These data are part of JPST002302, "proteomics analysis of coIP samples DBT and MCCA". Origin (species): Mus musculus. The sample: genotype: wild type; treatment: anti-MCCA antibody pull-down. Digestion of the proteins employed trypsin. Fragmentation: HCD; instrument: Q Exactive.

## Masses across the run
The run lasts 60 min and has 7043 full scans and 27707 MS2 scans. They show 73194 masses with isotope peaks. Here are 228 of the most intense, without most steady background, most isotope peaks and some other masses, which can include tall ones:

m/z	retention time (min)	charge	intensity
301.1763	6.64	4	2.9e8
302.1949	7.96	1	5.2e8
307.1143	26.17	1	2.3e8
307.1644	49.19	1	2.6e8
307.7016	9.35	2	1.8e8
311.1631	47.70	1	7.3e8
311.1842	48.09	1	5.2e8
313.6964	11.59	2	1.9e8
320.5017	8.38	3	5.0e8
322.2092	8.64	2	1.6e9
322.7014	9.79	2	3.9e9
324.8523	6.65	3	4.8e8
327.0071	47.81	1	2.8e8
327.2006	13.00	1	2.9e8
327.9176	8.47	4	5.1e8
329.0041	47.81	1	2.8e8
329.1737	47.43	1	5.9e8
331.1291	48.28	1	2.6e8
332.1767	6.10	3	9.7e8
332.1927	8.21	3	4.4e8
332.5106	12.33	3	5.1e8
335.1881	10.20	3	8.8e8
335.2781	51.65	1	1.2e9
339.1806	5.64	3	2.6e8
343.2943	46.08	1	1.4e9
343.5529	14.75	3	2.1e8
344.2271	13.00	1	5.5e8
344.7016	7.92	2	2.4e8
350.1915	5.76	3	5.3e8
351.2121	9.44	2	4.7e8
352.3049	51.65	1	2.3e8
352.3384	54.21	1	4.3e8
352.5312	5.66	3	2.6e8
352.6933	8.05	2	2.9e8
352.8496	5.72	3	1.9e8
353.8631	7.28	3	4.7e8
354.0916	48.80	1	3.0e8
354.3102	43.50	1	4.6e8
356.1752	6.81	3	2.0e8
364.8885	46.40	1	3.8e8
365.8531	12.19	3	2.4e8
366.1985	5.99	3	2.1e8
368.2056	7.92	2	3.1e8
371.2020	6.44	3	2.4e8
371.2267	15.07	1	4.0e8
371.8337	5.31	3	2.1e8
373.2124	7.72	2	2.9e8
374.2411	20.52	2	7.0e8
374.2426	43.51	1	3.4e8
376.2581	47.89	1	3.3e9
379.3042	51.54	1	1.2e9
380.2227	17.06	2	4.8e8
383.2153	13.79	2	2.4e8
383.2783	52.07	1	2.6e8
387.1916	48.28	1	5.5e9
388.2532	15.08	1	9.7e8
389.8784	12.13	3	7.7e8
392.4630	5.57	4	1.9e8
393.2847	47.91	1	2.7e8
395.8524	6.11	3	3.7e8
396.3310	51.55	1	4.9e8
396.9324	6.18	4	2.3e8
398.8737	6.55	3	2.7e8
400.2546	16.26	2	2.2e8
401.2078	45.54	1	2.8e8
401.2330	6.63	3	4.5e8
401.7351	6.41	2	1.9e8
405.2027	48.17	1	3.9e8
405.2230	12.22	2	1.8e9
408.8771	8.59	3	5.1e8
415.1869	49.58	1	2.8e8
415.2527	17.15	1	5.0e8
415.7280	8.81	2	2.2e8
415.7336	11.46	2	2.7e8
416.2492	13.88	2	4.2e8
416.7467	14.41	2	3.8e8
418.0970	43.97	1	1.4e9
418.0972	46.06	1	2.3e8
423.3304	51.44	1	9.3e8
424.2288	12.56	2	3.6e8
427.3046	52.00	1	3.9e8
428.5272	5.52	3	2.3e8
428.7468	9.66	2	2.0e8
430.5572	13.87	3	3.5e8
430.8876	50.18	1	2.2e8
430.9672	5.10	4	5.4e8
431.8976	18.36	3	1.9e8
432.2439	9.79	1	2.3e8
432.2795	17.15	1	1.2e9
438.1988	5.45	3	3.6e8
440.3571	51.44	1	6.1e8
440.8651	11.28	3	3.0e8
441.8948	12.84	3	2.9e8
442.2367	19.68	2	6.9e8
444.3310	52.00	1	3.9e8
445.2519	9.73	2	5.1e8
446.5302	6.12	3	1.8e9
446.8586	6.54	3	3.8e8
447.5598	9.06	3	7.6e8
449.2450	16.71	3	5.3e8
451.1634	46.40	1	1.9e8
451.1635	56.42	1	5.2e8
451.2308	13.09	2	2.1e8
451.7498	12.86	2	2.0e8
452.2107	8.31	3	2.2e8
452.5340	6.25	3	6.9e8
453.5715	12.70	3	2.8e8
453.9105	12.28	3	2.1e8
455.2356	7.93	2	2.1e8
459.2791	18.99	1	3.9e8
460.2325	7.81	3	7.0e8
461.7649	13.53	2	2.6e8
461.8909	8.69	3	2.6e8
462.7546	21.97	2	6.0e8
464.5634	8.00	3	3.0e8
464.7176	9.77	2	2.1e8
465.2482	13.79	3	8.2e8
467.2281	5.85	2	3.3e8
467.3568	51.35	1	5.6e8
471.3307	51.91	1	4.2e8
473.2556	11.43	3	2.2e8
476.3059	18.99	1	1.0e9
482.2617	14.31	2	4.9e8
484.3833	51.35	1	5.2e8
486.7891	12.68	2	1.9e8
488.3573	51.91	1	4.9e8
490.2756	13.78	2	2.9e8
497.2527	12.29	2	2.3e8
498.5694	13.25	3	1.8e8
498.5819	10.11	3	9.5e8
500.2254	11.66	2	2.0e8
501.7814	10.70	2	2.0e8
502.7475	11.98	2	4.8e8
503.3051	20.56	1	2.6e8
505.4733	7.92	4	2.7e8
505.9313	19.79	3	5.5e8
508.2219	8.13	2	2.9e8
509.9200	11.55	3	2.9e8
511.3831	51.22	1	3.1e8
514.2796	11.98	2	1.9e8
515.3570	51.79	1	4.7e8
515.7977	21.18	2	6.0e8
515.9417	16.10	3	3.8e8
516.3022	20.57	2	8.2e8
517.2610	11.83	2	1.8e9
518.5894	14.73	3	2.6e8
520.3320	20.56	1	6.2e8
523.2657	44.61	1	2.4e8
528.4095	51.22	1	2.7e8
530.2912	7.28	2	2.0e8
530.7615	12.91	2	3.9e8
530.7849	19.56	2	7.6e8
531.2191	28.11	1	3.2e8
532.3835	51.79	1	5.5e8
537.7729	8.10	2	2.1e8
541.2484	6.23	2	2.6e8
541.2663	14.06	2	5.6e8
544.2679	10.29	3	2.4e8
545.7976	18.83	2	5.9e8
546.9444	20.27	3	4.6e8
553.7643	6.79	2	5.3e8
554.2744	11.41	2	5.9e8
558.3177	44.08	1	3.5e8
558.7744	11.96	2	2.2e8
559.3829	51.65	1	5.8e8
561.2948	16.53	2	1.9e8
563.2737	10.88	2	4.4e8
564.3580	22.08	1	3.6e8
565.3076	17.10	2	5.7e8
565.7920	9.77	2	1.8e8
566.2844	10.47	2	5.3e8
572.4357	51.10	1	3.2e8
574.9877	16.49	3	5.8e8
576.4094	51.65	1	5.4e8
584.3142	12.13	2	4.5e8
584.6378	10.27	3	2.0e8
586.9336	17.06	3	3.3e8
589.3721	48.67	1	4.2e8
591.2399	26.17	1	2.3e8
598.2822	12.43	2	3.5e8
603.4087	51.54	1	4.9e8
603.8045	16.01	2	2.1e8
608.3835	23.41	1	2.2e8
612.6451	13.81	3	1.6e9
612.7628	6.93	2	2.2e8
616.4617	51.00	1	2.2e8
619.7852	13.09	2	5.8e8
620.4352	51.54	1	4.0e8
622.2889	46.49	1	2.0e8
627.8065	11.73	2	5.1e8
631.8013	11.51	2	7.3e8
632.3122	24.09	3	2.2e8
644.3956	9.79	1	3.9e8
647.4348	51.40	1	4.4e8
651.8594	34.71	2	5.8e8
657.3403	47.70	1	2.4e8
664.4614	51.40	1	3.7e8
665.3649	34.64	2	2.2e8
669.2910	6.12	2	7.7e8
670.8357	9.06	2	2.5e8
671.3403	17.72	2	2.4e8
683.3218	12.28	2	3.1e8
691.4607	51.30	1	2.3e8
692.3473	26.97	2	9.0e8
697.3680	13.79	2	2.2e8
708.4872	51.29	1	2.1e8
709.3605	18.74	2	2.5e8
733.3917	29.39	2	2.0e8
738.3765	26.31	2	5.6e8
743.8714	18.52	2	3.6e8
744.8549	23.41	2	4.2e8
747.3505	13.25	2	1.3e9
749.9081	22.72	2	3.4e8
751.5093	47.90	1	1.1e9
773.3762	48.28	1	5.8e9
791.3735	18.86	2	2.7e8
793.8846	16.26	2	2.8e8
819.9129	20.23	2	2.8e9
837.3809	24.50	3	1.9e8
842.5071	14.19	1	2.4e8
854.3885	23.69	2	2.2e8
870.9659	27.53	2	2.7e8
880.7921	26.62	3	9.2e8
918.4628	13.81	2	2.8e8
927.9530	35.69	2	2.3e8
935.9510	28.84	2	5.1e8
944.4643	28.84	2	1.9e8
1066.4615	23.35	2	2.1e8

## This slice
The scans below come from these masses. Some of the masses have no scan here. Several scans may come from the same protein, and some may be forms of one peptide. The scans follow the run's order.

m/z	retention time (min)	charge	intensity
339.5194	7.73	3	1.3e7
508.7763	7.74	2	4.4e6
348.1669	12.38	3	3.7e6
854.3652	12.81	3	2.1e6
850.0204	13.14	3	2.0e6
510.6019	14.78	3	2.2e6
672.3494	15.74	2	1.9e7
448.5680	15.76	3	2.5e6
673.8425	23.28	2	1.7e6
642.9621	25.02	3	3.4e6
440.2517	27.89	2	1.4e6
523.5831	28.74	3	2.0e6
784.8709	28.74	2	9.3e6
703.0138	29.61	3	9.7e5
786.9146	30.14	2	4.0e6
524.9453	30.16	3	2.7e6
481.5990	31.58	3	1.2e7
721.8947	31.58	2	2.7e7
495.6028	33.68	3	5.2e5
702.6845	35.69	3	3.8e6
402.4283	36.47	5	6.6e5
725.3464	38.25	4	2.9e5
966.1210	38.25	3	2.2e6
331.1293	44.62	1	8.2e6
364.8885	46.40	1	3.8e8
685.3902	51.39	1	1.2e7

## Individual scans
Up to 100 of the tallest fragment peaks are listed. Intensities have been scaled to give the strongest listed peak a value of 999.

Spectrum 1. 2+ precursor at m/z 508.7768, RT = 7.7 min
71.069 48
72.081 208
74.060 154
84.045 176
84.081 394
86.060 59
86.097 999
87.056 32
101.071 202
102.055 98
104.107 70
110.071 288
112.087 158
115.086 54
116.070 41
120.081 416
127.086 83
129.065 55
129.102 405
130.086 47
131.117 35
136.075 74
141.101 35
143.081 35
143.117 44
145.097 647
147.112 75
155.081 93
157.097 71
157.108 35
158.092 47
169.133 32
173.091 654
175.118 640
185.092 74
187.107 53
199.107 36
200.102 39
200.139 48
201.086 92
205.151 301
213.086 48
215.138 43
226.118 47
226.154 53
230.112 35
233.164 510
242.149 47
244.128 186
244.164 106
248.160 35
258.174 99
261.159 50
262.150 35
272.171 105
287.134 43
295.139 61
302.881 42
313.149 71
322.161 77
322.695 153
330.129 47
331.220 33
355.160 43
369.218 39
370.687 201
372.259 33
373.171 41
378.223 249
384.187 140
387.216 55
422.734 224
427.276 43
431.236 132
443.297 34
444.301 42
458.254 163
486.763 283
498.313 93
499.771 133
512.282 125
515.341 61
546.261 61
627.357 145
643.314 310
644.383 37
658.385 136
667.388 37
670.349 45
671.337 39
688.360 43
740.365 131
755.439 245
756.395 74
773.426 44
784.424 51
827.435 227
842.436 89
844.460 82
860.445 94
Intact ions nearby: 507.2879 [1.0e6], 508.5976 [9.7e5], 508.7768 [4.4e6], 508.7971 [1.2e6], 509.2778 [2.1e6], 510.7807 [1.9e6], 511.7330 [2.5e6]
Proposed peptides:
- TAAEEALRR, high, 99%
Explained peaks: 74.060 -> a1, 84.045 -> imm(E-H2O), 86.097 -> imm(L/I), 102.055 -> imm(E), 112.087 -> imm(R-NH3), 115.086 -> internal AA-CO, 143.081 -> internal AA, 145.097 -> a2, 155.081 -> b2-H2O, 157.108 -> y1-H2O, 158.092 -> y1-NH3, 173.091 -> b2, 175.118 -> y1, 201.086 -> internal AE, 226.118 -> b3-H2O, 244.128 -> b3, 258.174 -> y4 2+, 322.695 -> y5 2+, 330.129 -> internal AEE, 331.220 -> y2, 355.160 -> b4-H2O, 373.171 -> b4, 387.216 -> y6 2+, 422.734 -> y7 2+, 427.276 -> y3-NH3, 444.301 -> y3, 458.254 -> y8 2+, 498.313 -> y4-NH3, 499.771 -> p-H2O 2+, 515.341 -> y4, 627.357 -> y5-NH3, 644.383 -> y5, 756.395 -> y6-NH3, 773.426 -> y6, 827.435 -> y7-NH3, 842.436 -> b8, 844.460 -> y7

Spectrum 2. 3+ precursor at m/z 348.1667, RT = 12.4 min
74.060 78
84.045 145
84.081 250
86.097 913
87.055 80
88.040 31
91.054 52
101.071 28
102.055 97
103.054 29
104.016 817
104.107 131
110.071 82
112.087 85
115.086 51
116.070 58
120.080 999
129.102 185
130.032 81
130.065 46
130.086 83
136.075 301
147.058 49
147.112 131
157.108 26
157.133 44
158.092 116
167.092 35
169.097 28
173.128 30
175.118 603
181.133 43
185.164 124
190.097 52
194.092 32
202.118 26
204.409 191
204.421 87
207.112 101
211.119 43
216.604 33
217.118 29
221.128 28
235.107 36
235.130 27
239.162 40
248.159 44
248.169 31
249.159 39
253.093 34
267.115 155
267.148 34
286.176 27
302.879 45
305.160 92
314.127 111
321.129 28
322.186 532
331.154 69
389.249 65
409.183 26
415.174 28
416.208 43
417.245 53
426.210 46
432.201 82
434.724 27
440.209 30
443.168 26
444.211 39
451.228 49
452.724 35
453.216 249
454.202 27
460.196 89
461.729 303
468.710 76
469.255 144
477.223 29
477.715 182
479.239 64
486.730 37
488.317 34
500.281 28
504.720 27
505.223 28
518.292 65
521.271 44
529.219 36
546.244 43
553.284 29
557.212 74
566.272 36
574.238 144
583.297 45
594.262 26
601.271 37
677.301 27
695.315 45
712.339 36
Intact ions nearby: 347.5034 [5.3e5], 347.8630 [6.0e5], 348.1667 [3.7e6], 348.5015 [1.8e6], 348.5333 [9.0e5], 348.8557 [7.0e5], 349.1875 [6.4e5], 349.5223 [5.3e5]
Proposed peptides:
- C[Propionamide]RENFFR, fairly high, 90%
Explained peaks: 84.045 -> imm(E-H2O), 87.055 -> imm(N), 102.055 -> imm(E), 112.087 -> imm(R-NH3), 120.080 -> imm(F), 147.058 -> a1, 157.108 -> y1-H2O, 158.092 -> y1-NH3, 175.118 -> y1, 235.130 -> y3 2+, 305.160 -> y2-NH3, 314.127 -> b2-NH3, 322.186 -> y2, 331.154 -> b2, 409.183 -> internal NFF, 426.210 -> y6-NH3 2+, 432.201 -> a3, 434.724 -> y6 2+, 443.168 -> b3-NH3, 460.196 -> b3, 469.255 -> y3, 546.244 -> a4, 557.212 -> b4-NH3, 566.272 -> y4-NH3, 574.238 -> b4, 583.297 -> y4, 695.315 -> y5-NH3, 712.339 -> y5

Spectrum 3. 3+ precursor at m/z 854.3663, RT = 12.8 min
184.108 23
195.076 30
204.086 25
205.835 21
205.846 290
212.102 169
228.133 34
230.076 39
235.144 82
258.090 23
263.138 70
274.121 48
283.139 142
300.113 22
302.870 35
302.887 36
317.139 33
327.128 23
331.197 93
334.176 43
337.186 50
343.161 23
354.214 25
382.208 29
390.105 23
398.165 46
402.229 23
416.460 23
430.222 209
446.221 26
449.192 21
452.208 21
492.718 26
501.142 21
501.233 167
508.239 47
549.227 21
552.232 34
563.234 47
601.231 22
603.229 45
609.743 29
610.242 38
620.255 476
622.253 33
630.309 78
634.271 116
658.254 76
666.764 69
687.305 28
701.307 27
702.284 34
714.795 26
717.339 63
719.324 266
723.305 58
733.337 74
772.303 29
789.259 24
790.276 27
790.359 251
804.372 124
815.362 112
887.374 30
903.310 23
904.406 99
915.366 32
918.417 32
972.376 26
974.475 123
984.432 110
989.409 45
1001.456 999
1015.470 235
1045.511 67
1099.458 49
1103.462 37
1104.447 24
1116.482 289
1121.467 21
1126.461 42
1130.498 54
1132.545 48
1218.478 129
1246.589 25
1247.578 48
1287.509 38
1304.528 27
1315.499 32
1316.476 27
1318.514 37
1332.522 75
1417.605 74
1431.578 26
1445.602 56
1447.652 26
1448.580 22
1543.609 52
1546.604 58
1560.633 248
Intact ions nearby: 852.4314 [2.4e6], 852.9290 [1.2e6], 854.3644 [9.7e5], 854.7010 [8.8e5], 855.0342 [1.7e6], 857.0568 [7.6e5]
Proposed peptides:
- LC[Carbamidomethyl]RPC[Carbamidomethyl]QC[Propionamide]NDNIDPNAVGNC[Carbamidomethyl]NR, fairly high, 90%
Explained peaks: 184.108 -> internal PN-CO, 212.102 -> internal PN, 228.133 -> internal NI, 230.076 -> internal ND, 258.090 -> internal PC[Carbamidomethyl], 274.121 -> b2, 283.139 -> internal PNA, 317.139 -> internal C[Carbamidomethyl]R, 327.128 -> internal DPN, 343.161 -> internal DNI, 382.208 -> internal PNAV, 398.165 -> internal DPNA, 402.229 -> a3, 430.222 -> b3, 449.192 -> y3, 492.718 -> y9-NH3 2+, 501.233 -> y9 2+, 552.232 -> b8 2+, 563.234 -> y4, 601.231 -> b9-NH3 2+, 603.229 -> y5-NH3, 609.743 -> b9 2+, 610.242 -> b9 2+ iso1, 620.255 -> y5, 658.254 -> b10-NH3 2+, 666.764 -> b10 2+, 687.305 -> b5, 714.795 -> b11-NH3 2+, 719.324 -> y6, 723.305 -> b11 2+, 772.303 -> b12-NH3 2+, 789.259 -> internal PC[Carbamidomethyl]QC[Propionamide]ND, 790.359 -> y7, 815.362 -> b6, 887.374 -> y8-NH3, 904.406 -> y8, 972.376 -> b7-NH3, 984.432 -> y9-NH3, 989.409 -> b7, 1001.456 -> y9, 1099.458 -> y10-NH3, 1103.462 -> b8, 1116.482 -> y10, 1218.478 -> b9, 1304.528 -> a10, 1315.499 -> b10-NH3, 1332.522 -> b10, 1417.605 -> a11, 1445.602 -> b11, 1543.609 -> b12-NH3, 1560.633 -> b12

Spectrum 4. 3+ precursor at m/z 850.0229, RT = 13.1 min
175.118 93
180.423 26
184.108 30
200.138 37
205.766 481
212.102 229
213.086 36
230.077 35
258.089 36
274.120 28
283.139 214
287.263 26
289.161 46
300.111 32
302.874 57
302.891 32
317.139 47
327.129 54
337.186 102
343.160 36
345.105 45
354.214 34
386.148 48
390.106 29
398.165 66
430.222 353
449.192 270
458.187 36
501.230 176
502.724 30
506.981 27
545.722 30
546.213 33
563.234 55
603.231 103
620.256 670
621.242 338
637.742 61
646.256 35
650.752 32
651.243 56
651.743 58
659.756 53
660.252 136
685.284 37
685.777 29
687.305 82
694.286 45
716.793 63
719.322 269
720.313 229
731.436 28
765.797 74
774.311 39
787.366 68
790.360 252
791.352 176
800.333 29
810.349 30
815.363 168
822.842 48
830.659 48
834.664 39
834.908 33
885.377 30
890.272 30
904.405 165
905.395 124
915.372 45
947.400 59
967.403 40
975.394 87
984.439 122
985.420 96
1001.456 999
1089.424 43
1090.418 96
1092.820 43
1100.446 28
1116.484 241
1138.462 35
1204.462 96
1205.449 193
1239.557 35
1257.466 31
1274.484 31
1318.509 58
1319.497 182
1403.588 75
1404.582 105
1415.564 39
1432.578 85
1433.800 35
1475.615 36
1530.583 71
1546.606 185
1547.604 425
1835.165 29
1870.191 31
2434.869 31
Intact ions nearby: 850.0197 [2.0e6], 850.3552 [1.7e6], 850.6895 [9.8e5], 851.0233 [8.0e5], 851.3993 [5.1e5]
Against scan 3, the neutral mass is about 13.03 Da lighter. Shared peaks include that scan's y4, y5, y6, y7, y8, y9, y9 2+ and y10. Moved by the same mass, divided by the ion's charge: that scan's b8 to 1090.418, b9 to 1205.449, b9 2+ to 603.231, b10 to 1319.497, b10 2+ to 660.252.
Proposed peptides:
- LC[Carbamidomethyl]RPC[Carbamidomethyl]QC[Carbamidomethyl]N[Deamidated]DNIDPNAVGNC[Carbamidomethyl]NR, fairly high, 90%
- LC[Carbamidomethyl]RPC[Carbamidomethyl]QC[Carbamidomethyl]NDN[Deamidated]IDPNAVGNC[Carbamidomethyl]NR, very low, 10%
Explained peaks (first sequence): 175.118 -> y1, 184.108 -> internal PN-CO, 212.102 -> internal PN, 213.086 -> internal DP, 230.077 -> internal DN, 258.089 -> internal PC[Carbamidomethyl], 274.120 -> b2, 283.139 -> internal PNA, 289.161 -> y2, 317.139 -> internal C[Carbamidomethyl]R, 327.129 -> internal DPN, 343.160 -> internal DNI, 345.105 -> internal N[Deamidated]DN, 386.148 -> internal PC[Carbamidomethyl]Q, 398.165 -> internal DPNA, 430.222 -> b3, 449.192 -> y3, 458.187 -> internal N[Deamidated]DNI, 501.230 -> y9 2+, 546.213 -> y4-NH3, 563.234 -> y4, 603.231 -> b9 2+, 620.256 -> y5, 651.243 -> b10-H2O 2+, 651.743 -> b10-NH3 2+, 660.252 -> b10 2+, 687.305 -> b5, 716.793 -> b11 2+, 719.322 -> y6, 765.797 -> b12-NH3 2+, 774.311 -> b12 2+, 787.366 -> a6, 790.360 -> y7, 815.363 -> b6, 904.405 -> y8, 915.372 -> b15 2+, 947.400 -> a7, 975.394 -> b7, 984.439 -> y9-NH3, 1001.456 -> y9, 1090.418 -> b8, 1116.484 -> y10, 1205.449 -> b9, 1319.497 -> b10, 1404.582 -> a11, 1415.564 -> b11-NH3, 1432.578 -> b11, 1530.583 -> b12-NH3, 1547.604 -> b12

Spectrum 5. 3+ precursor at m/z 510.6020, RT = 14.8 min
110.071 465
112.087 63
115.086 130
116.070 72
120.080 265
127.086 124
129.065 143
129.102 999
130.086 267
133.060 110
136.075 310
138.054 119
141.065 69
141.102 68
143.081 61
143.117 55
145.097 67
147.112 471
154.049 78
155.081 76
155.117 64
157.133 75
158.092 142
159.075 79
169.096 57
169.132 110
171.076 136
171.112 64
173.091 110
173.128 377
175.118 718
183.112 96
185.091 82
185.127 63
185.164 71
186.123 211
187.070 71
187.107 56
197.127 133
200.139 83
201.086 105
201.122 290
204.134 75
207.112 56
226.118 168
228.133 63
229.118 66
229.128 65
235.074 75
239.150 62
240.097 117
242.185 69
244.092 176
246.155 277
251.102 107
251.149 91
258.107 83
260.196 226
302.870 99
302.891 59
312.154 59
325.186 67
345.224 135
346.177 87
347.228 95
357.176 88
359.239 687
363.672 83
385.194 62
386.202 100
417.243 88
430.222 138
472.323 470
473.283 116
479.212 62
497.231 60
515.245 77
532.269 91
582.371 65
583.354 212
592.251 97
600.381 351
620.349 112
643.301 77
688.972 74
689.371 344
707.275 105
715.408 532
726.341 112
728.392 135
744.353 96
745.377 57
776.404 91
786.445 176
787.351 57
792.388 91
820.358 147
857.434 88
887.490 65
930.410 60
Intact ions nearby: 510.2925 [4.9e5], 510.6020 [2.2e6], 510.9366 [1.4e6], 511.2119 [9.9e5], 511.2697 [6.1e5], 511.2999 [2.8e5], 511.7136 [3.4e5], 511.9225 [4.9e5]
Proposed peptides:
- GKAEQ[Deamidated]QTADQLLAR, fairly high, 95%
Explained peaks: 112.087 -> imm(R-NH3), 120.080 -> b3-H2O 2+, 158.092 -> y1-NH3, 169.096 -> b2-NH3, 175.118 -> y1, 185.091 -> b4-NH3 2+, 186.123 -> b2, 229.128 -> y2-NH3, 239.150 -> b3-H2O, 246.155 -> y2, 357.176 -> internal DQL, 359.239 -> y3, 363.672 -> b7-H2O 2+, 386.202 -> b4, 472.323 -> y4, 497.231 -> b5-H2O, 515.245 -> b5, 583.354 -> y5-NH3, 600.381 -> y5, 643.301 -> b6, 715.408 -> y6, 726.341 -> b7-H2O, 744.353 -> b7, 786.445 -> y7, 887.490 -> y8, 930.410 -> b9

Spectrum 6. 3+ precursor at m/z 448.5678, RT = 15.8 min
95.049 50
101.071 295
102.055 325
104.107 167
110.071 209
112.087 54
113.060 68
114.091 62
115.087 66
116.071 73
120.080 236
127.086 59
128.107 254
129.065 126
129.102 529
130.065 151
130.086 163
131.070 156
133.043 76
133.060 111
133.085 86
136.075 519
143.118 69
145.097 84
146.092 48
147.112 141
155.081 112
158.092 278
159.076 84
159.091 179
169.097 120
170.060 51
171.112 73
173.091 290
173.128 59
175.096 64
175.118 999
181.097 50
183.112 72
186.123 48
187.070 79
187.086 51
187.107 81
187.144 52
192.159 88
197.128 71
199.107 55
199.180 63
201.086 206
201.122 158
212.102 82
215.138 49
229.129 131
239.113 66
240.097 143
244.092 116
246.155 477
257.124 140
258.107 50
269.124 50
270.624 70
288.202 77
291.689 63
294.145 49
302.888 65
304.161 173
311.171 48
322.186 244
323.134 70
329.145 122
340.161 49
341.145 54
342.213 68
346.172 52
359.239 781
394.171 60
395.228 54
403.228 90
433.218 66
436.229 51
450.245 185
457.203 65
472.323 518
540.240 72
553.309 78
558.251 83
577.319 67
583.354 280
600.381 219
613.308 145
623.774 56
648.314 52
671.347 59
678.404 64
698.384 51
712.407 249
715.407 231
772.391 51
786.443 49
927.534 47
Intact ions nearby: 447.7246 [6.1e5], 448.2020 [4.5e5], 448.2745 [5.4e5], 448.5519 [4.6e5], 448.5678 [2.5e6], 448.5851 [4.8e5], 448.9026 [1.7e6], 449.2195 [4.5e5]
Against scan 5, the neutral mass is about 186.10 Da lighter. The peaks in common include scan 5's y1, y2, y3, y4, y5, y6 and y7. Moved by the same mass: scan 5's b5 to 329.145 (b3 here), b6 to 457.203 (b4 here), b7 to 558.251 (b5 here).
Proposed peptides:
- AEQQTADQLLAR, high, 99%
Explained peaks: 101.071 -> imm(Q), 102.055 -> imm(E), 112.087 -> imm(R-NH3), 158.092 -> y1-NH3, 173.091 -> a2, 175.118 -> y1, 201.086 -> b2, 229.129 -> y2-NH3, 246.155 -> y2, 329.145 -> b3, 342.213 -> y3-NH3, 359.239 -> y3, 457.203 -> b4, 472.323 -> y4, 540.240 -> b5-H2O, 558.251 -> b5, 583.354 -> y5-NH3, 600.381 -> y5, 698.384 -> y6-NH3, 715.407 -> y6, 786.443 -> y7

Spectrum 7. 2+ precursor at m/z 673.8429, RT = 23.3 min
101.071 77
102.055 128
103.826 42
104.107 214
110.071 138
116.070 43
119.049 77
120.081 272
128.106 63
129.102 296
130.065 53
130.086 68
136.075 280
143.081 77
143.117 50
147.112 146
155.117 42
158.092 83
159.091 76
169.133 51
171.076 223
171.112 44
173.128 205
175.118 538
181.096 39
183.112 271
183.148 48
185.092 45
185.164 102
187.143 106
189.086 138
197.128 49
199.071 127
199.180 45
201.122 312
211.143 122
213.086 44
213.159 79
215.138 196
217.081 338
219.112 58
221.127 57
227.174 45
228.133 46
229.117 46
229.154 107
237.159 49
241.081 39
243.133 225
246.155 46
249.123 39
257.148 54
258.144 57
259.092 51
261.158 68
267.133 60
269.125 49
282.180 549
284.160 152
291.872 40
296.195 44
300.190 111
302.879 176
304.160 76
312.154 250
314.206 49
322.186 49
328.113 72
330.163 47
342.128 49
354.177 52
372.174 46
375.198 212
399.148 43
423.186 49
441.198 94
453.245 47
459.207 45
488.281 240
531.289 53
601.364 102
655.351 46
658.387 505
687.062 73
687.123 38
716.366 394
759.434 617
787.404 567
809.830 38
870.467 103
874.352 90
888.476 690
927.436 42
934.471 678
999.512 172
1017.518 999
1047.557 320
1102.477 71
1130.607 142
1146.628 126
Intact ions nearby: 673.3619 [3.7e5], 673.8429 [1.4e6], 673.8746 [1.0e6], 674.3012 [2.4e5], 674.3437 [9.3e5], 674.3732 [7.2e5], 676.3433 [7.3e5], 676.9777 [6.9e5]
Proposed peptides:
- N[Deamidated]TIEETGILAER, high, 98%
Explained peaks: 102.055 -> imm(E), 158.092 -> y1-NH3, 175.118 -> y1, 189.086 -> a2, 199.071 -> b2-H2O, 217.081 -> b2, 304.160 -> y2, 312.154 -> b3-H2O, 330.163 -> b3, 372.174 -> internal IEE, 375.198 -> y3, 441.198 -> b4-H2O, 459.207 -> b4, 488.281 -> y4, 601.364 -> y5, 658.387 -> y6, 759.434 -> y7, 870.467 -> y8-H2O, 888.476 -> y8, 999.512 -> y9-H2O, 1017.518 -> y9, 1130.607 -> y10

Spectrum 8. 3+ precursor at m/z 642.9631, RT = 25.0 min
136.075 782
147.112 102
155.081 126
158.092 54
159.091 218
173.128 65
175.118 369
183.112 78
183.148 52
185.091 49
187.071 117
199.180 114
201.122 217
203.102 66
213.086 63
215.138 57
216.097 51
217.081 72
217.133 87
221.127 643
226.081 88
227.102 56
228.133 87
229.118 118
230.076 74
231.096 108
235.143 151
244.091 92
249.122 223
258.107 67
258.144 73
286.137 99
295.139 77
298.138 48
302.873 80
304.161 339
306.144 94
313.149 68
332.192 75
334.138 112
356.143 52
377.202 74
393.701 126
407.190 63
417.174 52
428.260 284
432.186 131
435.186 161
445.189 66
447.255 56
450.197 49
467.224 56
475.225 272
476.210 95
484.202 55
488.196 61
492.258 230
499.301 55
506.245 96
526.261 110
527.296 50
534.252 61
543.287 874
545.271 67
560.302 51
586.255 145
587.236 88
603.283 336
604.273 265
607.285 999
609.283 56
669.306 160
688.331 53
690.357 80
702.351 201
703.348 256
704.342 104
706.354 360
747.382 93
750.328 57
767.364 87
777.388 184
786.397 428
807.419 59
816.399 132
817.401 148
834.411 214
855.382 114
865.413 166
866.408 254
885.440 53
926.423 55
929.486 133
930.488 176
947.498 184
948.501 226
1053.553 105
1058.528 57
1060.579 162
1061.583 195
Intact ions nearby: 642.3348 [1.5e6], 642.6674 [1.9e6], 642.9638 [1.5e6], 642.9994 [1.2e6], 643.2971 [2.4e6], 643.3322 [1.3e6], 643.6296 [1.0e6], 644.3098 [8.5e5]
Proposed peptides:
- TFGEVTDLDNEVN[Deamidated]GM[Oxidation]LR, high, 99%
Explained peaks: 158.092 -> y1-NH3, 175.118 -> y1, 221.127 -> a2, 249.122 -> b2, 286.137 -> internal GEV, 306.144 -> b3, 334.138 -> internal FGE, 407.190 -> a4, 417.174 -> b4-H2O, 428.260 -> y4-CH4SO, 435.186 -> b4, 445.189 -> internal EVTD, 475.225 -> y8 2+, 492.258 -> y4, 534.252 -> b5, 543.287 -> y5-CH4SO, 607.285 -> y5, 706.354 -> y6, 750.328 -> b7, 885.440 -> y8-CH4SO

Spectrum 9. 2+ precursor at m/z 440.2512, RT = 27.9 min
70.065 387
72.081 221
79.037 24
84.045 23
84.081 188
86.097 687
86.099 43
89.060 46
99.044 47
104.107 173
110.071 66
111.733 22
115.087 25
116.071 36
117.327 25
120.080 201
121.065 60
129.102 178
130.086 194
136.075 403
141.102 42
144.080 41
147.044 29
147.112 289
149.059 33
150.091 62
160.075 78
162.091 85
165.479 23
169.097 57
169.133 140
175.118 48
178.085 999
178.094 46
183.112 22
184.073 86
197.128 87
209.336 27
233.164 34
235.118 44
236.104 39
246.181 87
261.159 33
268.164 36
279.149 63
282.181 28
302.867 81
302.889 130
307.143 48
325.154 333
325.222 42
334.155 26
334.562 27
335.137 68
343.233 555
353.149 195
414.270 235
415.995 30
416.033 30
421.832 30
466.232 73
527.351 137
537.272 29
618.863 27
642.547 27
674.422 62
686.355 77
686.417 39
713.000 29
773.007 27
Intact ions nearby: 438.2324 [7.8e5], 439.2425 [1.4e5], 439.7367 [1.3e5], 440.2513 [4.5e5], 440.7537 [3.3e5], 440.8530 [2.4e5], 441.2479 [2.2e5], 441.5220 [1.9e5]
Proposed peptides:
- [Acetyl]-YFIAPVK, fairly high, 85%
- another sequence or form, very low, 15%
Explained peaks: 70.065 -> imm(P), 72.081 -> imm(V), 84.081 -> imm(K-NH3), 86.097 -> imm(L/I), 120.080 -> imm(F), 129.102 -> y1-H2O, 130.086 -> y1-NH3, 136.075 -> imm(Y), 141.102 -> internal AP-CO, 147.112 -> y1, 169.097 -> internal AP, 169.133 -> internal PV-CO, 178.085 -> a1, 197.128 -> internal PV, 233.164 -> internal FI-CO, 246.181 -> y2, 261.159 -> internal FI, 268.164 -> internal APV, 282.181 -> internal IAP, 325.154 -> a2, 325.222 -> y3-H2O, 335.137 -> b2-H2O, 343.233 -> y3, 353.149 -> b2, 414.270 -> y4, 466.232 -> b3, 527.351 -> y5, 537.272 -> b4, 674.422 -> y6

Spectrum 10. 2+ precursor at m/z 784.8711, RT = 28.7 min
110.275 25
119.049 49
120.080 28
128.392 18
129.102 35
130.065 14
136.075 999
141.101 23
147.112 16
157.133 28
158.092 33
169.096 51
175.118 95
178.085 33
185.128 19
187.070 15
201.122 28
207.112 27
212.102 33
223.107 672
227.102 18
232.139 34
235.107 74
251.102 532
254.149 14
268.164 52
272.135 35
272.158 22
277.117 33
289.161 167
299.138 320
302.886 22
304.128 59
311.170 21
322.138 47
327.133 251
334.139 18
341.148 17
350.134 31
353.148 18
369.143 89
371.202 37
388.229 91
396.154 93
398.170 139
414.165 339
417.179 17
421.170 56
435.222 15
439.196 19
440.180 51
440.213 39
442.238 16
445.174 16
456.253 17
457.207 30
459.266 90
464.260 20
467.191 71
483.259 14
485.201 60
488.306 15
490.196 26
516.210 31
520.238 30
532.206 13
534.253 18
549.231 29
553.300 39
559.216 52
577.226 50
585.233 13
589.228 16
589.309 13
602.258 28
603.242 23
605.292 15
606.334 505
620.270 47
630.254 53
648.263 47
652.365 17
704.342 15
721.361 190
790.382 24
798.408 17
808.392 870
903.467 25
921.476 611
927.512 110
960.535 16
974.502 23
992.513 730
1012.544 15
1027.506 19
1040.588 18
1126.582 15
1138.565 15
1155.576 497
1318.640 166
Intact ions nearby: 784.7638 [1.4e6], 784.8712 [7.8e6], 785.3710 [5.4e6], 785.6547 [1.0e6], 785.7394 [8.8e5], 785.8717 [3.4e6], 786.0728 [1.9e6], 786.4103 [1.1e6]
Proposed peptides:
- SYYYAISDFAVGGR, high, 99%
Explained peaks: 120.080 -> imm(F), 136.075 -> imm(Y), 157.133 -> internal AI-CO, 158.092 -> y1-NH3, 175.118 -> y1, 185.128 -> internal AI, 201.122 -> internal IS, 207.112 -> internal YA-CO, 223.107 -> a2, 232.139 -> y2, 235.107 -> internal YA, 251.102 -> b2, 254.149 -> internal AIS-H2O, 272.135 -> y3-NH3, 272.158 -> internal AIS, 289.161 -> y3, 299.138 -> internal YY-CO, 327.133 -> internal YY, 334.139 -> internal DFA, 350.134 -> internal SDF, 371.202 -> y4-NH3, 388.229 -> y4, 396.154 -> b3-H2O, 398.170 -> internal YYA, 414.165 -> b3, 421.170 -> internal SDFA, 435.222 -> internal YAIS, 442.238 -> y5-NH3, 459.266 -> y5, 490.196 -> internal YYY, 549.231 -> a4, 559.216 -> b4-H2O, 577.226 -> b4, 589.309 -> y6-NH3, 606.334 -> y6, 620.270 -> a5, 630.254 -> b5-H2O, 648.263 -> b5, 721.361 -> y7, 790.382 -> y8-H2O, 808.392 -> y8, 903.467 -> y9-H2O, 921.476 -> y9, 974.502 -> y10-H2O, 992.513 -> y10, 1155.576 -> y11, 1318.640 -> y12

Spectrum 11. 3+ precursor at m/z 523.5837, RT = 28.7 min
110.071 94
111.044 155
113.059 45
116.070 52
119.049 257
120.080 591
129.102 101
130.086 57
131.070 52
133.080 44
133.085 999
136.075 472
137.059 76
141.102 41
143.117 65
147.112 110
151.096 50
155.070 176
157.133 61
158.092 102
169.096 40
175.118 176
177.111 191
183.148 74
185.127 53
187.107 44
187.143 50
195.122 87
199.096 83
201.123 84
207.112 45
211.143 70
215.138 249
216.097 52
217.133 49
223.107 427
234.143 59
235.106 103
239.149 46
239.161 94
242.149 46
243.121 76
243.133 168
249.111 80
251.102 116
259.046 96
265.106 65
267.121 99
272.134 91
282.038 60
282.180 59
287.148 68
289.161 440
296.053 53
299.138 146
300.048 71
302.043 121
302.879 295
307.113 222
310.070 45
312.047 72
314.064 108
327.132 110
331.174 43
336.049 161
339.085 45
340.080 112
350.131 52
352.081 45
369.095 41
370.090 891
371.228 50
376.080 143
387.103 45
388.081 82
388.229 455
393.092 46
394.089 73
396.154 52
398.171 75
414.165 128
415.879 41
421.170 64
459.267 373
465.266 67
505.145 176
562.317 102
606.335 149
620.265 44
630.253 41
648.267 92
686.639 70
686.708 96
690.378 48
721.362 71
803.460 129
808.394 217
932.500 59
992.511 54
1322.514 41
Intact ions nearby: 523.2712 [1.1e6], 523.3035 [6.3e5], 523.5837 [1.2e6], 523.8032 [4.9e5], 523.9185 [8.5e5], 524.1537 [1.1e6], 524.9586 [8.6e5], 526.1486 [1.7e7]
Same neutral mass as scan 10, in a different charge state and at about the same time. The peaks in common include that scan's y1, y3, y4, y5, y6, y7, y8 and y10.
Proposed peptides:
- SYYYAISDFAVGGR, high, 99%
Explained peaks: 120.080 -> imm(F), 136.075 -> imm(Y), 158.092 -> y1-NH3, 175.118 -> y1, 223.107 -> a2, 251.102 -> b2, 272.134 -> y3-NH3, 289.161 -> y3, 350.131 -> internal SDF, 388.229 -> y4, 396.154 -> b3-H2O, 398.171 -> internal YYA, 414.165 -> b3, 421.170 -> internal SDFA, 459.267 -> y5, 606.335 -> y6, 620.265 -> a5, 630.253 -> b5-H2O, 648.267 -> b5, 721.362 -> y7, 808.394 -> y8, 992.511 -> y10

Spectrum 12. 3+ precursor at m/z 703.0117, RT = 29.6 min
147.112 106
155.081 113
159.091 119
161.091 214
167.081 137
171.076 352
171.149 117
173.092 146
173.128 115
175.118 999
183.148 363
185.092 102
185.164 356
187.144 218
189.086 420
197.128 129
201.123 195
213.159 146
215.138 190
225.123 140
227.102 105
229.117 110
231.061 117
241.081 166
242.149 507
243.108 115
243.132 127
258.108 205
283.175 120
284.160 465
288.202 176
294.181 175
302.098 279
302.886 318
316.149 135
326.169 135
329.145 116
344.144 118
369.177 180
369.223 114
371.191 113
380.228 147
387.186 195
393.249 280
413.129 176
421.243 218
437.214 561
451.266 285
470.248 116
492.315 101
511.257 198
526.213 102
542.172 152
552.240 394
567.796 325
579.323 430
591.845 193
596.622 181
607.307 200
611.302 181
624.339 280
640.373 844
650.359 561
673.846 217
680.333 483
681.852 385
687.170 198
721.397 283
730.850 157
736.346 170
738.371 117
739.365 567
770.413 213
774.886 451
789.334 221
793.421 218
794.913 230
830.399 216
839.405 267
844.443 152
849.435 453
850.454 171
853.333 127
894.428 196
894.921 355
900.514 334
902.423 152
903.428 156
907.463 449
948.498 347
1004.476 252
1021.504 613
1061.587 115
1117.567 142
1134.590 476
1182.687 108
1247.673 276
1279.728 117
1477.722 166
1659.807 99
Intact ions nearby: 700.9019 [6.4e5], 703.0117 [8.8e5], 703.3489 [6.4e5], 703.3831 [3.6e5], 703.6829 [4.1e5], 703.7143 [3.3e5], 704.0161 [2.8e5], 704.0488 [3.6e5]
Proposed peptides:
- STLQEAN[Deamidated]DILNNLKDFDR, high, 99%
Explained peaks: 161.091 -> a2, 171.076 -> b2-H2O, 175.118 -> y1, 187.144 -> internal TL-CO, 189.086 -> b2, 197.128 -> internal TL-H2O, 201.123 -> internal DI-CO, 215.138 -> internal TL, 229.117 -> internal DI, 231.061 -> internal N[Deamidated]D, 242.149 -> internal LQ, 258.108 -> internal QE, 284.160 -> b3-H2O, 302.098 -> internal AN[Deamidated]D, 329.145 -> internal QEA, 344.144 -> internal N[Deamidated]DI, 371.191 -> internal LQE, 437.214 -> y3, 511.257 -> y8 2+, 552.240 -> y4, 567.796 -> y9 2+, 624.339 -> y10 2+, 680.333 -> y5, 681.852 -> y11 2+, 730.850 -> y12-NH3 2+, 739.365 -> y12 2+, 774.886 -> y13 2+, 793.421 -> y6, 830.399 -> y14-H2O 2+, 839.405 -> y14 2+, 894.428 -> y15-H2O 2+, 894.921 -> y15-NH3 2+, 903.428 -> y15 2+, 907.463 -> y7, 1004.476 -> y8-NH3, 1021.504 -> y8, 1117.567 -> y9-NH3, 1134.590 -> y9, 1247.673 -> y10, 1477.722 -> y12, 1659.807 -> y14-H2O

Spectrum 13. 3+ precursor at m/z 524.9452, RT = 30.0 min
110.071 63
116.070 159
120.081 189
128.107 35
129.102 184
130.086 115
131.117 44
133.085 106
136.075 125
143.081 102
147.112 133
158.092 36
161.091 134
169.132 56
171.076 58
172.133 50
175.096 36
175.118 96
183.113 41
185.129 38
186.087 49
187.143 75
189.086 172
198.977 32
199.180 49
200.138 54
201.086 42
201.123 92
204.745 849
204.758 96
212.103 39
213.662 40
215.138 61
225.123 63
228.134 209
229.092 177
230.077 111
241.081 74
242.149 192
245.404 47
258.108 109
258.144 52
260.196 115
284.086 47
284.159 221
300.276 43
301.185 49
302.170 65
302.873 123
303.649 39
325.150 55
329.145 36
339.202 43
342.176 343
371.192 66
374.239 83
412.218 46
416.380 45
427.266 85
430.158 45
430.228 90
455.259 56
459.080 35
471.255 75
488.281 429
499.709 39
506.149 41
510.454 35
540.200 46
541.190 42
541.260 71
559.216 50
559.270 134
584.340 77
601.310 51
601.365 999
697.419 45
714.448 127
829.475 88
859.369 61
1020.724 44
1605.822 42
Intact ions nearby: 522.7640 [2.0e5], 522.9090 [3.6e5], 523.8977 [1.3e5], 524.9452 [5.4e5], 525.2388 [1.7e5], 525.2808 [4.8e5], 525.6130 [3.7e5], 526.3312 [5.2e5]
Proposed peptides:
- STLQEANDILNNLK, high, 99%
Explained peaks: 129.102 -> y1-H2O, 130.086 -> y1-NH3, 147.112 -> y1, 161.091 -> a2, 171.076 -> b2-H2O, 189.086 -> b2, 260.196 -> y2, 284.159 -> b3-H2O, 301.185 -> y5 2+, 302.170 -> b3, 329.145 -> internal QEA, 342.176 -> internal LNN, 371.192 -> internal LQE, 374.239 -> y3, 412.218 -> b4-H2O, 430.158 -> internal EAND, 430.228 -> b4, 455.259 -> internal ILNN, 471.255 -> y4-NH3, 488.281 -> y4, 541.260 -> b5-H2O, 559.270 -> b5, 584.340 -> y5-NH3, 601.365 -> y5, 697.419 -> y6-NH3, 714.448 -> y6, 829.475 -> y7, 859.369 -> b8

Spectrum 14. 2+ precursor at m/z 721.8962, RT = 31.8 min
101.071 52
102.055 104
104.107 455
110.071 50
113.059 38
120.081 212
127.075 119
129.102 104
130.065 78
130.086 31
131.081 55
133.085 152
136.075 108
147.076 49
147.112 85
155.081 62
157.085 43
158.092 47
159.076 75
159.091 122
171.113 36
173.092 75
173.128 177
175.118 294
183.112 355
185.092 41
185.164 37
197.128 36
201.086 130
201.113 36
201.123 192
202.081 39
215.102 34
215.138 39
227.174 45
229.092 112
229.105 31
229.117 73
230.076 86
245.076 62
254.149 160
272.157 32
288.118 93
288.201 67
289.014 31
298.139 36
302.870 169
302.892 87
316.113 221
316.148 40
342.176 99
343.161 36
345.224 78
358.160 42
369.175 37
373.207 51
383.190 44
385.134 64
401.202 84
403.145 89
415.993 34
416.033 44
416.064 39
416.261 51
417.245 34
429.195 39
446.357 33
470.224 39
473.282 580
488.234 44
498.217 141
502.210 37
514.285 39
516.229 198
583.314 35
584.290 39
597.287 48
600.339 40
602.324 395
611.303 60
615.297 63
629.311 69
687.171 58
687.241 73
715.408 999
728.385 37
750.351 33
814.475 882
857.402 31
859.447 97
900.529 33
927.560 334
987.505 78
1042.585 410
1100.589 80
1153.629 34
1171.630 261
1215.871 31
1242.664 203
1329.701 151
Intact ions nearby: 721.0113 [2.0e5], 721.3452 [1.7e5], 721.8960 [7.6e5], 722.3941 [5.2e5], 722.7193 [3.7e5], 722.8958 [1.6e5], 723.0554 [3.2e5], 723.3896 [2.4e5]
Proposed peptides:
- LSAEDLVLEGAGLR, high, 99%
Explained peaks: 102.055 -> imm(E), 131.081 -> internal SA-CO, 158.092 -> y1-NH3, 159.076 -> internal SA, 171.113 -> internal GL, 173.092 -> internal AE-CO, 173.128 -> a2, 175.118 -> y1, 183.112 -> b2-H2O, 201.086 -> internal AE, 201.123 -> b2, 229.117 -> internal DL, 245.076 -> internal ED, 254.149 -> b3-H2O, 272.157 -> b3, 288.118 -> internal SAE, 288.201 -> y2, 316.113 -> internal AED, 345.224 -> y3, 358.160 -> internal EDL, 373.207 -> a4, 383.190 -> b4-H2O, 401.202 -> b4, 403.145 -> internal SAED, 416.261 -> y4, 429.195 -> internal AEDL, 473.282 -> y5, 488.234 -> a5, 498.217 -> b5-H2O, 516.229 -> b5, 602.324 -> y6, 611.303 -> b6-H2O, 629.311 -> b6, 715.408 -> y7, 728.385 -> b7, 814.475 -> y8, 927.560 -> y9, 1042.585 -> y10, 1171.630 -> y11, 1242.664 -> y12, 1329.701 -> y13
Another precursor seems to contribute: NNLLQAELEELR, charge 2, m/z 721.38; its peaks: 229.092 -> b2, 342.176 -> b3, 417.245 -> y3, 583.314 -> b5, 859.447 -> y7, 987.505 -> y8, 1100.589 -> y9

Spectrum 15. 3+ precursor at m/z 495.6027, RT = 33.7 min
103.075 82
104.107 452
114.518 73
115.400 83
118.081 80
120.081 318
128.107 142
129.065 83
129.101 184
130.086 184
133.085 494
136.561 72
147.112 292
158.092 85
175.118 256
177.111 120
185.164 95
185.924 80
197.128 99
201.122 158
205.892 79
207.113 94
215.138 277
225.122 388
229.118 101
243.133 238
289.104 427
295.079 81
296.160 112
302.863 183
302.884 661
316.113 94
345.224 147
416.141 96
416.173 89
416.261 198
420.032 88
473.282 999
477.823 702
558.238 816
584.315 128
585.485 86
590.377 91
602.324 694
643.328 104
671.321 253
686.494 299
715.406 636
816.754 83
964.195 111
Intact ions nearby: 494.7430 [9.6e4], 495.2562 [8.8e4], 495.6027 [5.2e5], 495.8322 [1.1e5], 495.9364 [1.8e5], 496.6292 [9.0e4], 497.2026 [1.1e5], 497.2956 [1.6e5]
Relative to scan 14, this peptide measures about 42.01 Da heavier. The peaks in common include scan 14's y1, y3, y4, y5, y6 and y7. Moved by the same mass: scan 14's b2 to 243.133, b5 to 558.238, b6 to 671.321.
Proposed peptides:
- [Acetyl]-LSAEDLVLEGAGLR, fairly high, 90%
Explained peaks: 128.107 -> a1, 129.065 -> internal GA, 158.092 -> y1-NH3, 175.118 -> y1, 201.122 -> internal DL-CO, 215.138 -> a2, 225.122 -> b2-H2O, 229.118 -> internal DL, 243.133 -> b2, 296.160 -> b3-H2O, 316.113 -> internal AED, 345.224 -> y3, 416.261 -> y4, 473.282 -> y5, 558.238 -> b5, 584.315 -> y6-H2O, 602.324 -> y6, 643.328 -> a6, 671.321 -> b6, 715.406 -> y7

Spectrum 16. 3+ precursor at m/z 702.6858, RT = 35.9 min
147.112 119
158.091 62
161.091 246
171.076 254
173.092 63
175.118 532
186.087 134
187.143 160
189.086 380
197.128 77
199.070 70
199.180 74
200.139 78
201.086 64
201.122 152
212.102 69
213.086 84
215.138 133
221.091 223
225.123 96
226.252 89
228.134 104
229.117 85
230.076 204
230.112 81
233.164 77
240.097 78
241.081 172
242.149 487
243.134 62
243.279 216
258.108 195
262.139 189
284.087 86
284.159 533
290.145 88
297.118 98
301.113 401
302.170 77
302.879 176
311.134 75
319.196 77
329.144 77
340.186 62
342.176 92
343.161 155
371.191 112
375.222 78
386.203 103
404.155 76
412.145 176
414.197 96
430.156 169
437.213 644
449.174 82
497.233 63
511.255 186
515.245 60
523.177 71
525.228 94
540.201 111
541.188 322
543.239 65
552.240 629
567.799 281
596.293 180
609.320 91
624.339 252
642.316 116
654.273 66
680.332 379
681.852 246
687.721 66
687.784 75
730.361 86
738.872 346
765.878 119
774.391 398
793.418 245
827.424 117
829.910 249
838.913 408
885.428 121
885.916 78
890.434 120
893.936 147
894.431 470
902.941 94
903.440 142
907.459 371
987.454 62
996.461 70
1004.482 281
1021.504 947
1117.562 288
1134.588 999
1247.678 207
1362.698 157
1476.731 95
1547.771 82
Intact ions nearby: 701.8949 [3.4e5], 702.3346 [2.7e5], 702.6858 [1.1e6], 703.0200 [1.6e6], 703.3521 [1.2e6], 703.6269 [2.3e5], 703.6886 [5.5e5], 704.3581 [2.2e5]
Relative to scan 12, the neutral mass is about 0.98 Da lighter. The peaks in common include scan 12's y7, y8, y8 2+, y9, y9 2+, y10, y10 2+ and y11 2+. Moved by the same mass, divided by the ion's charge: that scan's y12 to 1476.731, y12 2+ to 738.872, y13 2+ to 774.391, y14 2+ to 838.913, y15 2+ to 902.941.
Proposed peptides:
- STLQEANDILNNLKDFDR, high, 99%
Explained peaks: 158.091 -> y1-NH3, 161.091 -> a2, 171.076 -> b2-H2O, 173.092 -> internal EA-CO, 175.118 -> y1, 186.087 -> internal AN, 187.143 -> internal TL-CO, 189.086 -> b2, 197.128 -> internal TL-H2O, 200.139 -> internal LN-CO, 201.086 -> internal EA, 201.122 -> internal DI-CO, 215.138 -> internal TL, 228.134 -> internal LN, 229.117 -> internal DI, 230.076 -> internal ND, 230.112 -> internal QE-CO, 240.097 -> internal QE-H2O, 242.149 -> internal LQ, 258.108 -> internal QE, 284.159 -> b3-H2O, 290.145 -> y2, 301.113 -> internal AND, 302.170 -> b3, 311.134 -> internal QEA-H2O, 329.144 -> internal QEA, 342.176 -> internal LNN, 343.161 -> internal NDI, 371.191 -> internal LQE, 414.197 -> internal ANDI, 430.156 -> internal EAND, 437.213 -> y3, 511.255 -> y8 2+, 552.240 -> y4, 567.799 -> y9 2+, 624.339 -> y10 2+, 680.332 -> y5, 681.852 -> y11 2+, 730.361 -> y12-NH3 2+, 738.872 -> y12 2+, 765.878 -> y13-NH3 2+, 774.391 -> y13 2+, 793.418 -> y6, 829.910 -> y14-H2O 2+, 838.913 -> y14 2+, 890.434 -> y7-NH3, 893.936 -> y15-H2O 2+, 894.431 -> y15-NH3 2+, 902.941 -> y15 2+, 903.440 -> y15 2+ iso1, 907.459 -> y7, 1004.482 -> y8-NH3, 1021.504 -> y8, 1117.562 -> y9-NH3, 1134.588 -> y9, 1247.678 -> y10, 1362.698 -> y11, 1476.731 -> y12, 1547.771 -> y13

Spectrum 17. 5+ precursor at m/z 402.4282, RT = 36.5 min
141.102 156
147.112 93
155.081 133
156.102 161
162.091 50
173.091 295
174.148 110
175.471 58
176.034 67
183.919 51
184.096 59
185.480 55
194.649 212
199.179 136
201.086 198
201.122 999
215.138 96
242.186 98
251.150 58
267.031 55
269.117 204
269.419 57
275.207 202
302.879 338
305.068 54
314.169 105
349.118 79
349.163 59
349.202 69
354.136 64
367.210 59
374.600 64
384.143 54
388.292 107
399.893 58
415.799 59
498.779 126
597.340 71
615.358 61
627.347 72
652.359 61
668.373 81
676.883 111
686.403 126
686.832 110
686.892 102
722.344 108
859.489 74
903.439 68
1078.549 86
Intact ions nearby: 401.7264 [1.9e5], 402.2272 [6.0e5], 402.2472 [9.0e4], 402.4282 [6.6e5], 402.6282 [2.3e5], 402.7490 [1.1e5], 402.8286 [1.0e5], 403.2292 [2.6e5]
Proposed peptides:
- DIAEIIKDIHNLEDIKK picked at isotope +1, fairly high, 90%
Explained peaks: 147.112 -> y1, 194.649 -> y3 2+, 201.122 -> a2, 275.207 -> y2, 314.169 -> internal IAE, 388.292 -> y3, 498.779 -> y8 2+, 668.373 -> y11-NH3 2+, 676.883 -> y11 2+, 859.489 -> y7

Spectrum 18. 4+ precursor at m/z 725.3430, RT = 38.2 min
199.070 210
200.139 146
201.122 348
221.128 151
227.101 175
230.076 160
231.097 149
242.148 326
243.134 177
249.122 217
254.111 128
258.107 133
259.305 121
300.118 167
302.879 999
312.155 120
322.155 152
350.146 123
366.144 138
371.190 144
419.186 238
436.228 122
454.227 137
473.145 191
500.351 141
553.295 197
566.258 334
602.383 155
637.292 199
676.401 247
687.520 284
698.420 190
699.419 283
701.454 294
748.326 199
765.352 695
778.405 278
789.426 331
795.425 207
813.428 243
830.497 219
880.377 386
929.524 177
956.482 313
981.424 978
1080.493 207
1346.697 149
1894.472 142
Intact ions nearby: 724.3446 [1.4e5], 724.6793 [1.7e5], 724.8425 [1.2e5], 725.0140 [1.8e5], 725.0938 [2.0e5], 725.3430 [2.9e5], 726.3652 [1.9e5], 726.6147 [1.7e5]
Proposed peptides:
- LQELESLIANLGTGDDM[Oxidation]VTDQAFEDR picked at isotope +2, fairly high, 85%
- another sequence or form, very low, 15%
Explained peaks: 242.148 -> b2, 371.190 -> b3, 419.186 -> y3, 566.258 -> y4, 637.292 -> y5, 748.326 -> y6-NH3, 765.352 -> y6, 795.425 -> b7-H2O, 813.428 -> b7, 880.377 -> y7, 981.424 -> y8, 1080.493 -> y9

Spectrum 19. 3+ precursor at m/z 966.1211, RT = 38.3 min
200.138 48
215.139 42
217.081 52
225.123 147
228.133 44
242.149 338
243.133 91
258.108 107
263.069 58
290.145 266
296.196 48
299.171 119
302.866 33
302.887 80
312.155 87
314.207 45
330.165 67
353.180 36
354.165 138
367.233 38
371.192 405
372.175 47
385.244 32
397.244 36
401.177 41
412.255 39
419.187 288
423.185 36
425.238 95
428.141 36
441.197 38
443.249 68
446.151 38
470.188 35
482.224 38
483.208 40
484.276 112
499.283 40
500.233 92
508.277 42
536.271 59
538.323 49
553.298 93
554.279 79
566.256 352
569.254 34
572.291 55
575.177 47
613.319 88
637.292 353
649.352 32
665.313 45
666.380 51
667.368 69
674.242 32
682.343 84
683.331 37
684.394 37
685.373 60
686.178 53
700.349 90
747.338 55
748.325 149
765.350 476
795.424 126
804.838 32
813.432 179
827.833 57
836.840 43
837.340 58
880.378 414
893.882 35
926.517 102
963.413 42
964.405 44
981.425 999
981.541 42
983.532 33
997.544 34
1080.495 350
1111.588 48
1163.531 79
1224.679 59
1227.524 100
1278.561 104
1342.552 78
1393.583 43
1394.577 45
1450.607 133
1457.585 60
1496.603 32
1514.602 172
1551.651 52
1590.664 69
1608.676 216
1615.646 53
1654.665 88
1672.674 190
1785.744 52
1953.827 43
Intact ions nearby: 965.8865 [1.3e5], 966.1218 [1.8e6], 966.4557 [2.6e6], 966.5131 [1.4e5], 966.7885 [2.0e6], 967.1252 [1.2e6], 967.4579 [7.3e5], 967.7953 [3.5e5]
Proposed peptides:
- LQELESLIANLGTGDDM[Oxidation]VTDQAFEDR, high, 99%
Explained peaks: 200.138 -> internal NL-CO, 215.139 -> internal EL-CO, 217.081 -> internal ES, 225.123 -> b2-NH3, 228.133 -> internal NL, 242.149 -> b2, 243.133 -> internal EL, 258.108 -> internal QE, 263.069 -> internal DM[Oxidation], 290.145 -> y2, 296.196 -> internal SLI-H2O, 299.171 -> internal IAN, 312.155 -> internal LES-H2O, 314.207 -> internal SLI, 330.165 -> internal LES, 353.180 -> b3-H2O, 354.165 -> b3-NH3, 371.192 -> b3, 372.175 -> internal ELE, 385.244 -> internal SLIA, 401.177 -> y3-H2O, 412.255 -> internal LIAN, 419.187 -> y3, 443.249 -> internal LESL, 484.276 -> b4, 500.233 -> internal QELE, 566.256 -> y4, 613.319 -> b5, 637.292 -> y5, 682.343 -> b6-H2O, 700.349 -> b6, 747.338 -> y6-H2O, 748.325 -> y6-NH3, 765.350 -> y6, 795.424 -> b7-H2O, 804.838 -> y15-CH4SO 2+, 813.432 -> b7, 827.833 -> y15-H2O 2+, 836.840 -> y15 2+, 837.340 -> y15 2+ iso1, 880.378 -> y7, 926.517 -> b8, 963.413 -> y8-H2O, 964.405 -> y8-NH3, 981.425 -> y8, 1080.495 -> y9, 1111.588 -> b10, 1163.531 -> y10-CH4SO, 1224.679 -> b11, 1227.524 -> y10, 1278.561 -> y11-CH4SO, 1342.552 -> y11, 1393.583 -> y12-CH4SO, 1394.577 -> y12-CH4SO iso1, 1450.607 -> y13-CH4SO, 1457.585 -> y12, 1496.603 -> y13-H2O, 1514.602 -> y13, 1551.651 -> y14-CH4SO, 1608.676 -> y15-CH4SO, 1615.646 -> y14, 1654.665 -> y15-H2O, 1672.674 -> y15, 1785.744 -> y16

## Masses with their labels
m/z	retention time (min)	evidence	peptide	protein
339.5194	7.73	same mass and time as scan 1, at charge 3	TAAEEALRR	Lamc1
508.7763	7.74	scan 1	TAAEEALRR	Lamc1
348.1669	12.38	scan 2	C[Propionamide]RENFFR	Lamc1
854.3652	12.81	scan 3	LC[Carbamidomethyl]RPC[Carbamidomethyl]QC[Propionamide]NDNIDPNAVGNC[Carbamidomethyl]NR	Lamc1
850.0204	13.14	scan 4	LC[Carbamidomethyl]RPC[Carbamidomethyl]QC[Carbamidomethyl]N[Deamidated]DNIDPNAVGNC[Carbamidomethyl]NR (site uncertain)	Lamc1
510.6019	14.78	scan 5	GKAEQ[Deamidated]QTADQLLAR	Lamc1
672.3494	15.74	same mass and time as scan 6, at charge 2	AEQQTADQLLAR	Lamc1
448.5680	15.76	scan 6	AEQQTADQLLAR	Lamc1
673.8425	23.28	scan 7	N[Deamidated]TIEETGILAER	Lamc1
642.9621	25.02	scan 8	TFGEVTDLDNEVN[Deamidated]GM[Oxidation]LR	Lamc1
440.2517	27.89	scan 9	[Acetyl]-YFIAPVK	Lamc1
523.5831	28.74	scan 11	SYYYAISDFAVGGR	Lamc1
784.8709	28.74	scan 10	SYYYAISDFAVGGR	Lamc1
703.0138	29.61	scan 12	STLQEAN[Deamidated]DILNNLKDFDR	Lamc1
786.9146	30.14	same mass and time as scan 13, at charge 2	STLQEANDILNNLK	Lamc1
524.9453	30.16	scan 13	STLQEANDILNNLK	Lamc1
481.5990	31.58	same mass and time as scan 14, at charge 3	LSAEDLVLEGAGLR	Lamc1
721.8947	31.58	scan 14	LSAEDLVLEGAGLR	Lamc1
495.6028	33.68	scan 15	[Acetyl]-LSAEDLVLEGAGLR	Lamc1
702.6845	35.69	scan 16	STLQEANDILNNLKDFDR	Lamc1
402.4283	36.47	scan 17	DIAEIIKDIHNLEDIKK picked at isotope +1	Lamc1
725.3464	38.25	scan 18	LQELESLIANLGTGDDM[Oxidation]VTDQAFEDR picked at isotope +2	Lamc1
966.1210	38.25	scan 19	LQELESLIANLGTGDDM[Oxidation]VTDQAFEDR	Lamc1
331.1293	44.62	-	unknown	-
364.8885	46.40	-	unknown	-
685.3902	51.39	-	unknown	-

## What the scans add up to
- Scans 1, 2, 3, 4, 5, 6, 7, 8, 9, 10, 11, 12, 13, 14, 15, 16, 17, 18 and 19: 14 peptides of Laminin subunit gamma-1 (Lamc1, P02468). These scans cover residues 270-283, 380-386, 556-562, 588-601, 822-842, 1047-1072, 1120-1131, 1326-1339, 1356-1373, 1380-1388, 1448-1464 and 1576-1592 of its 1607 residues.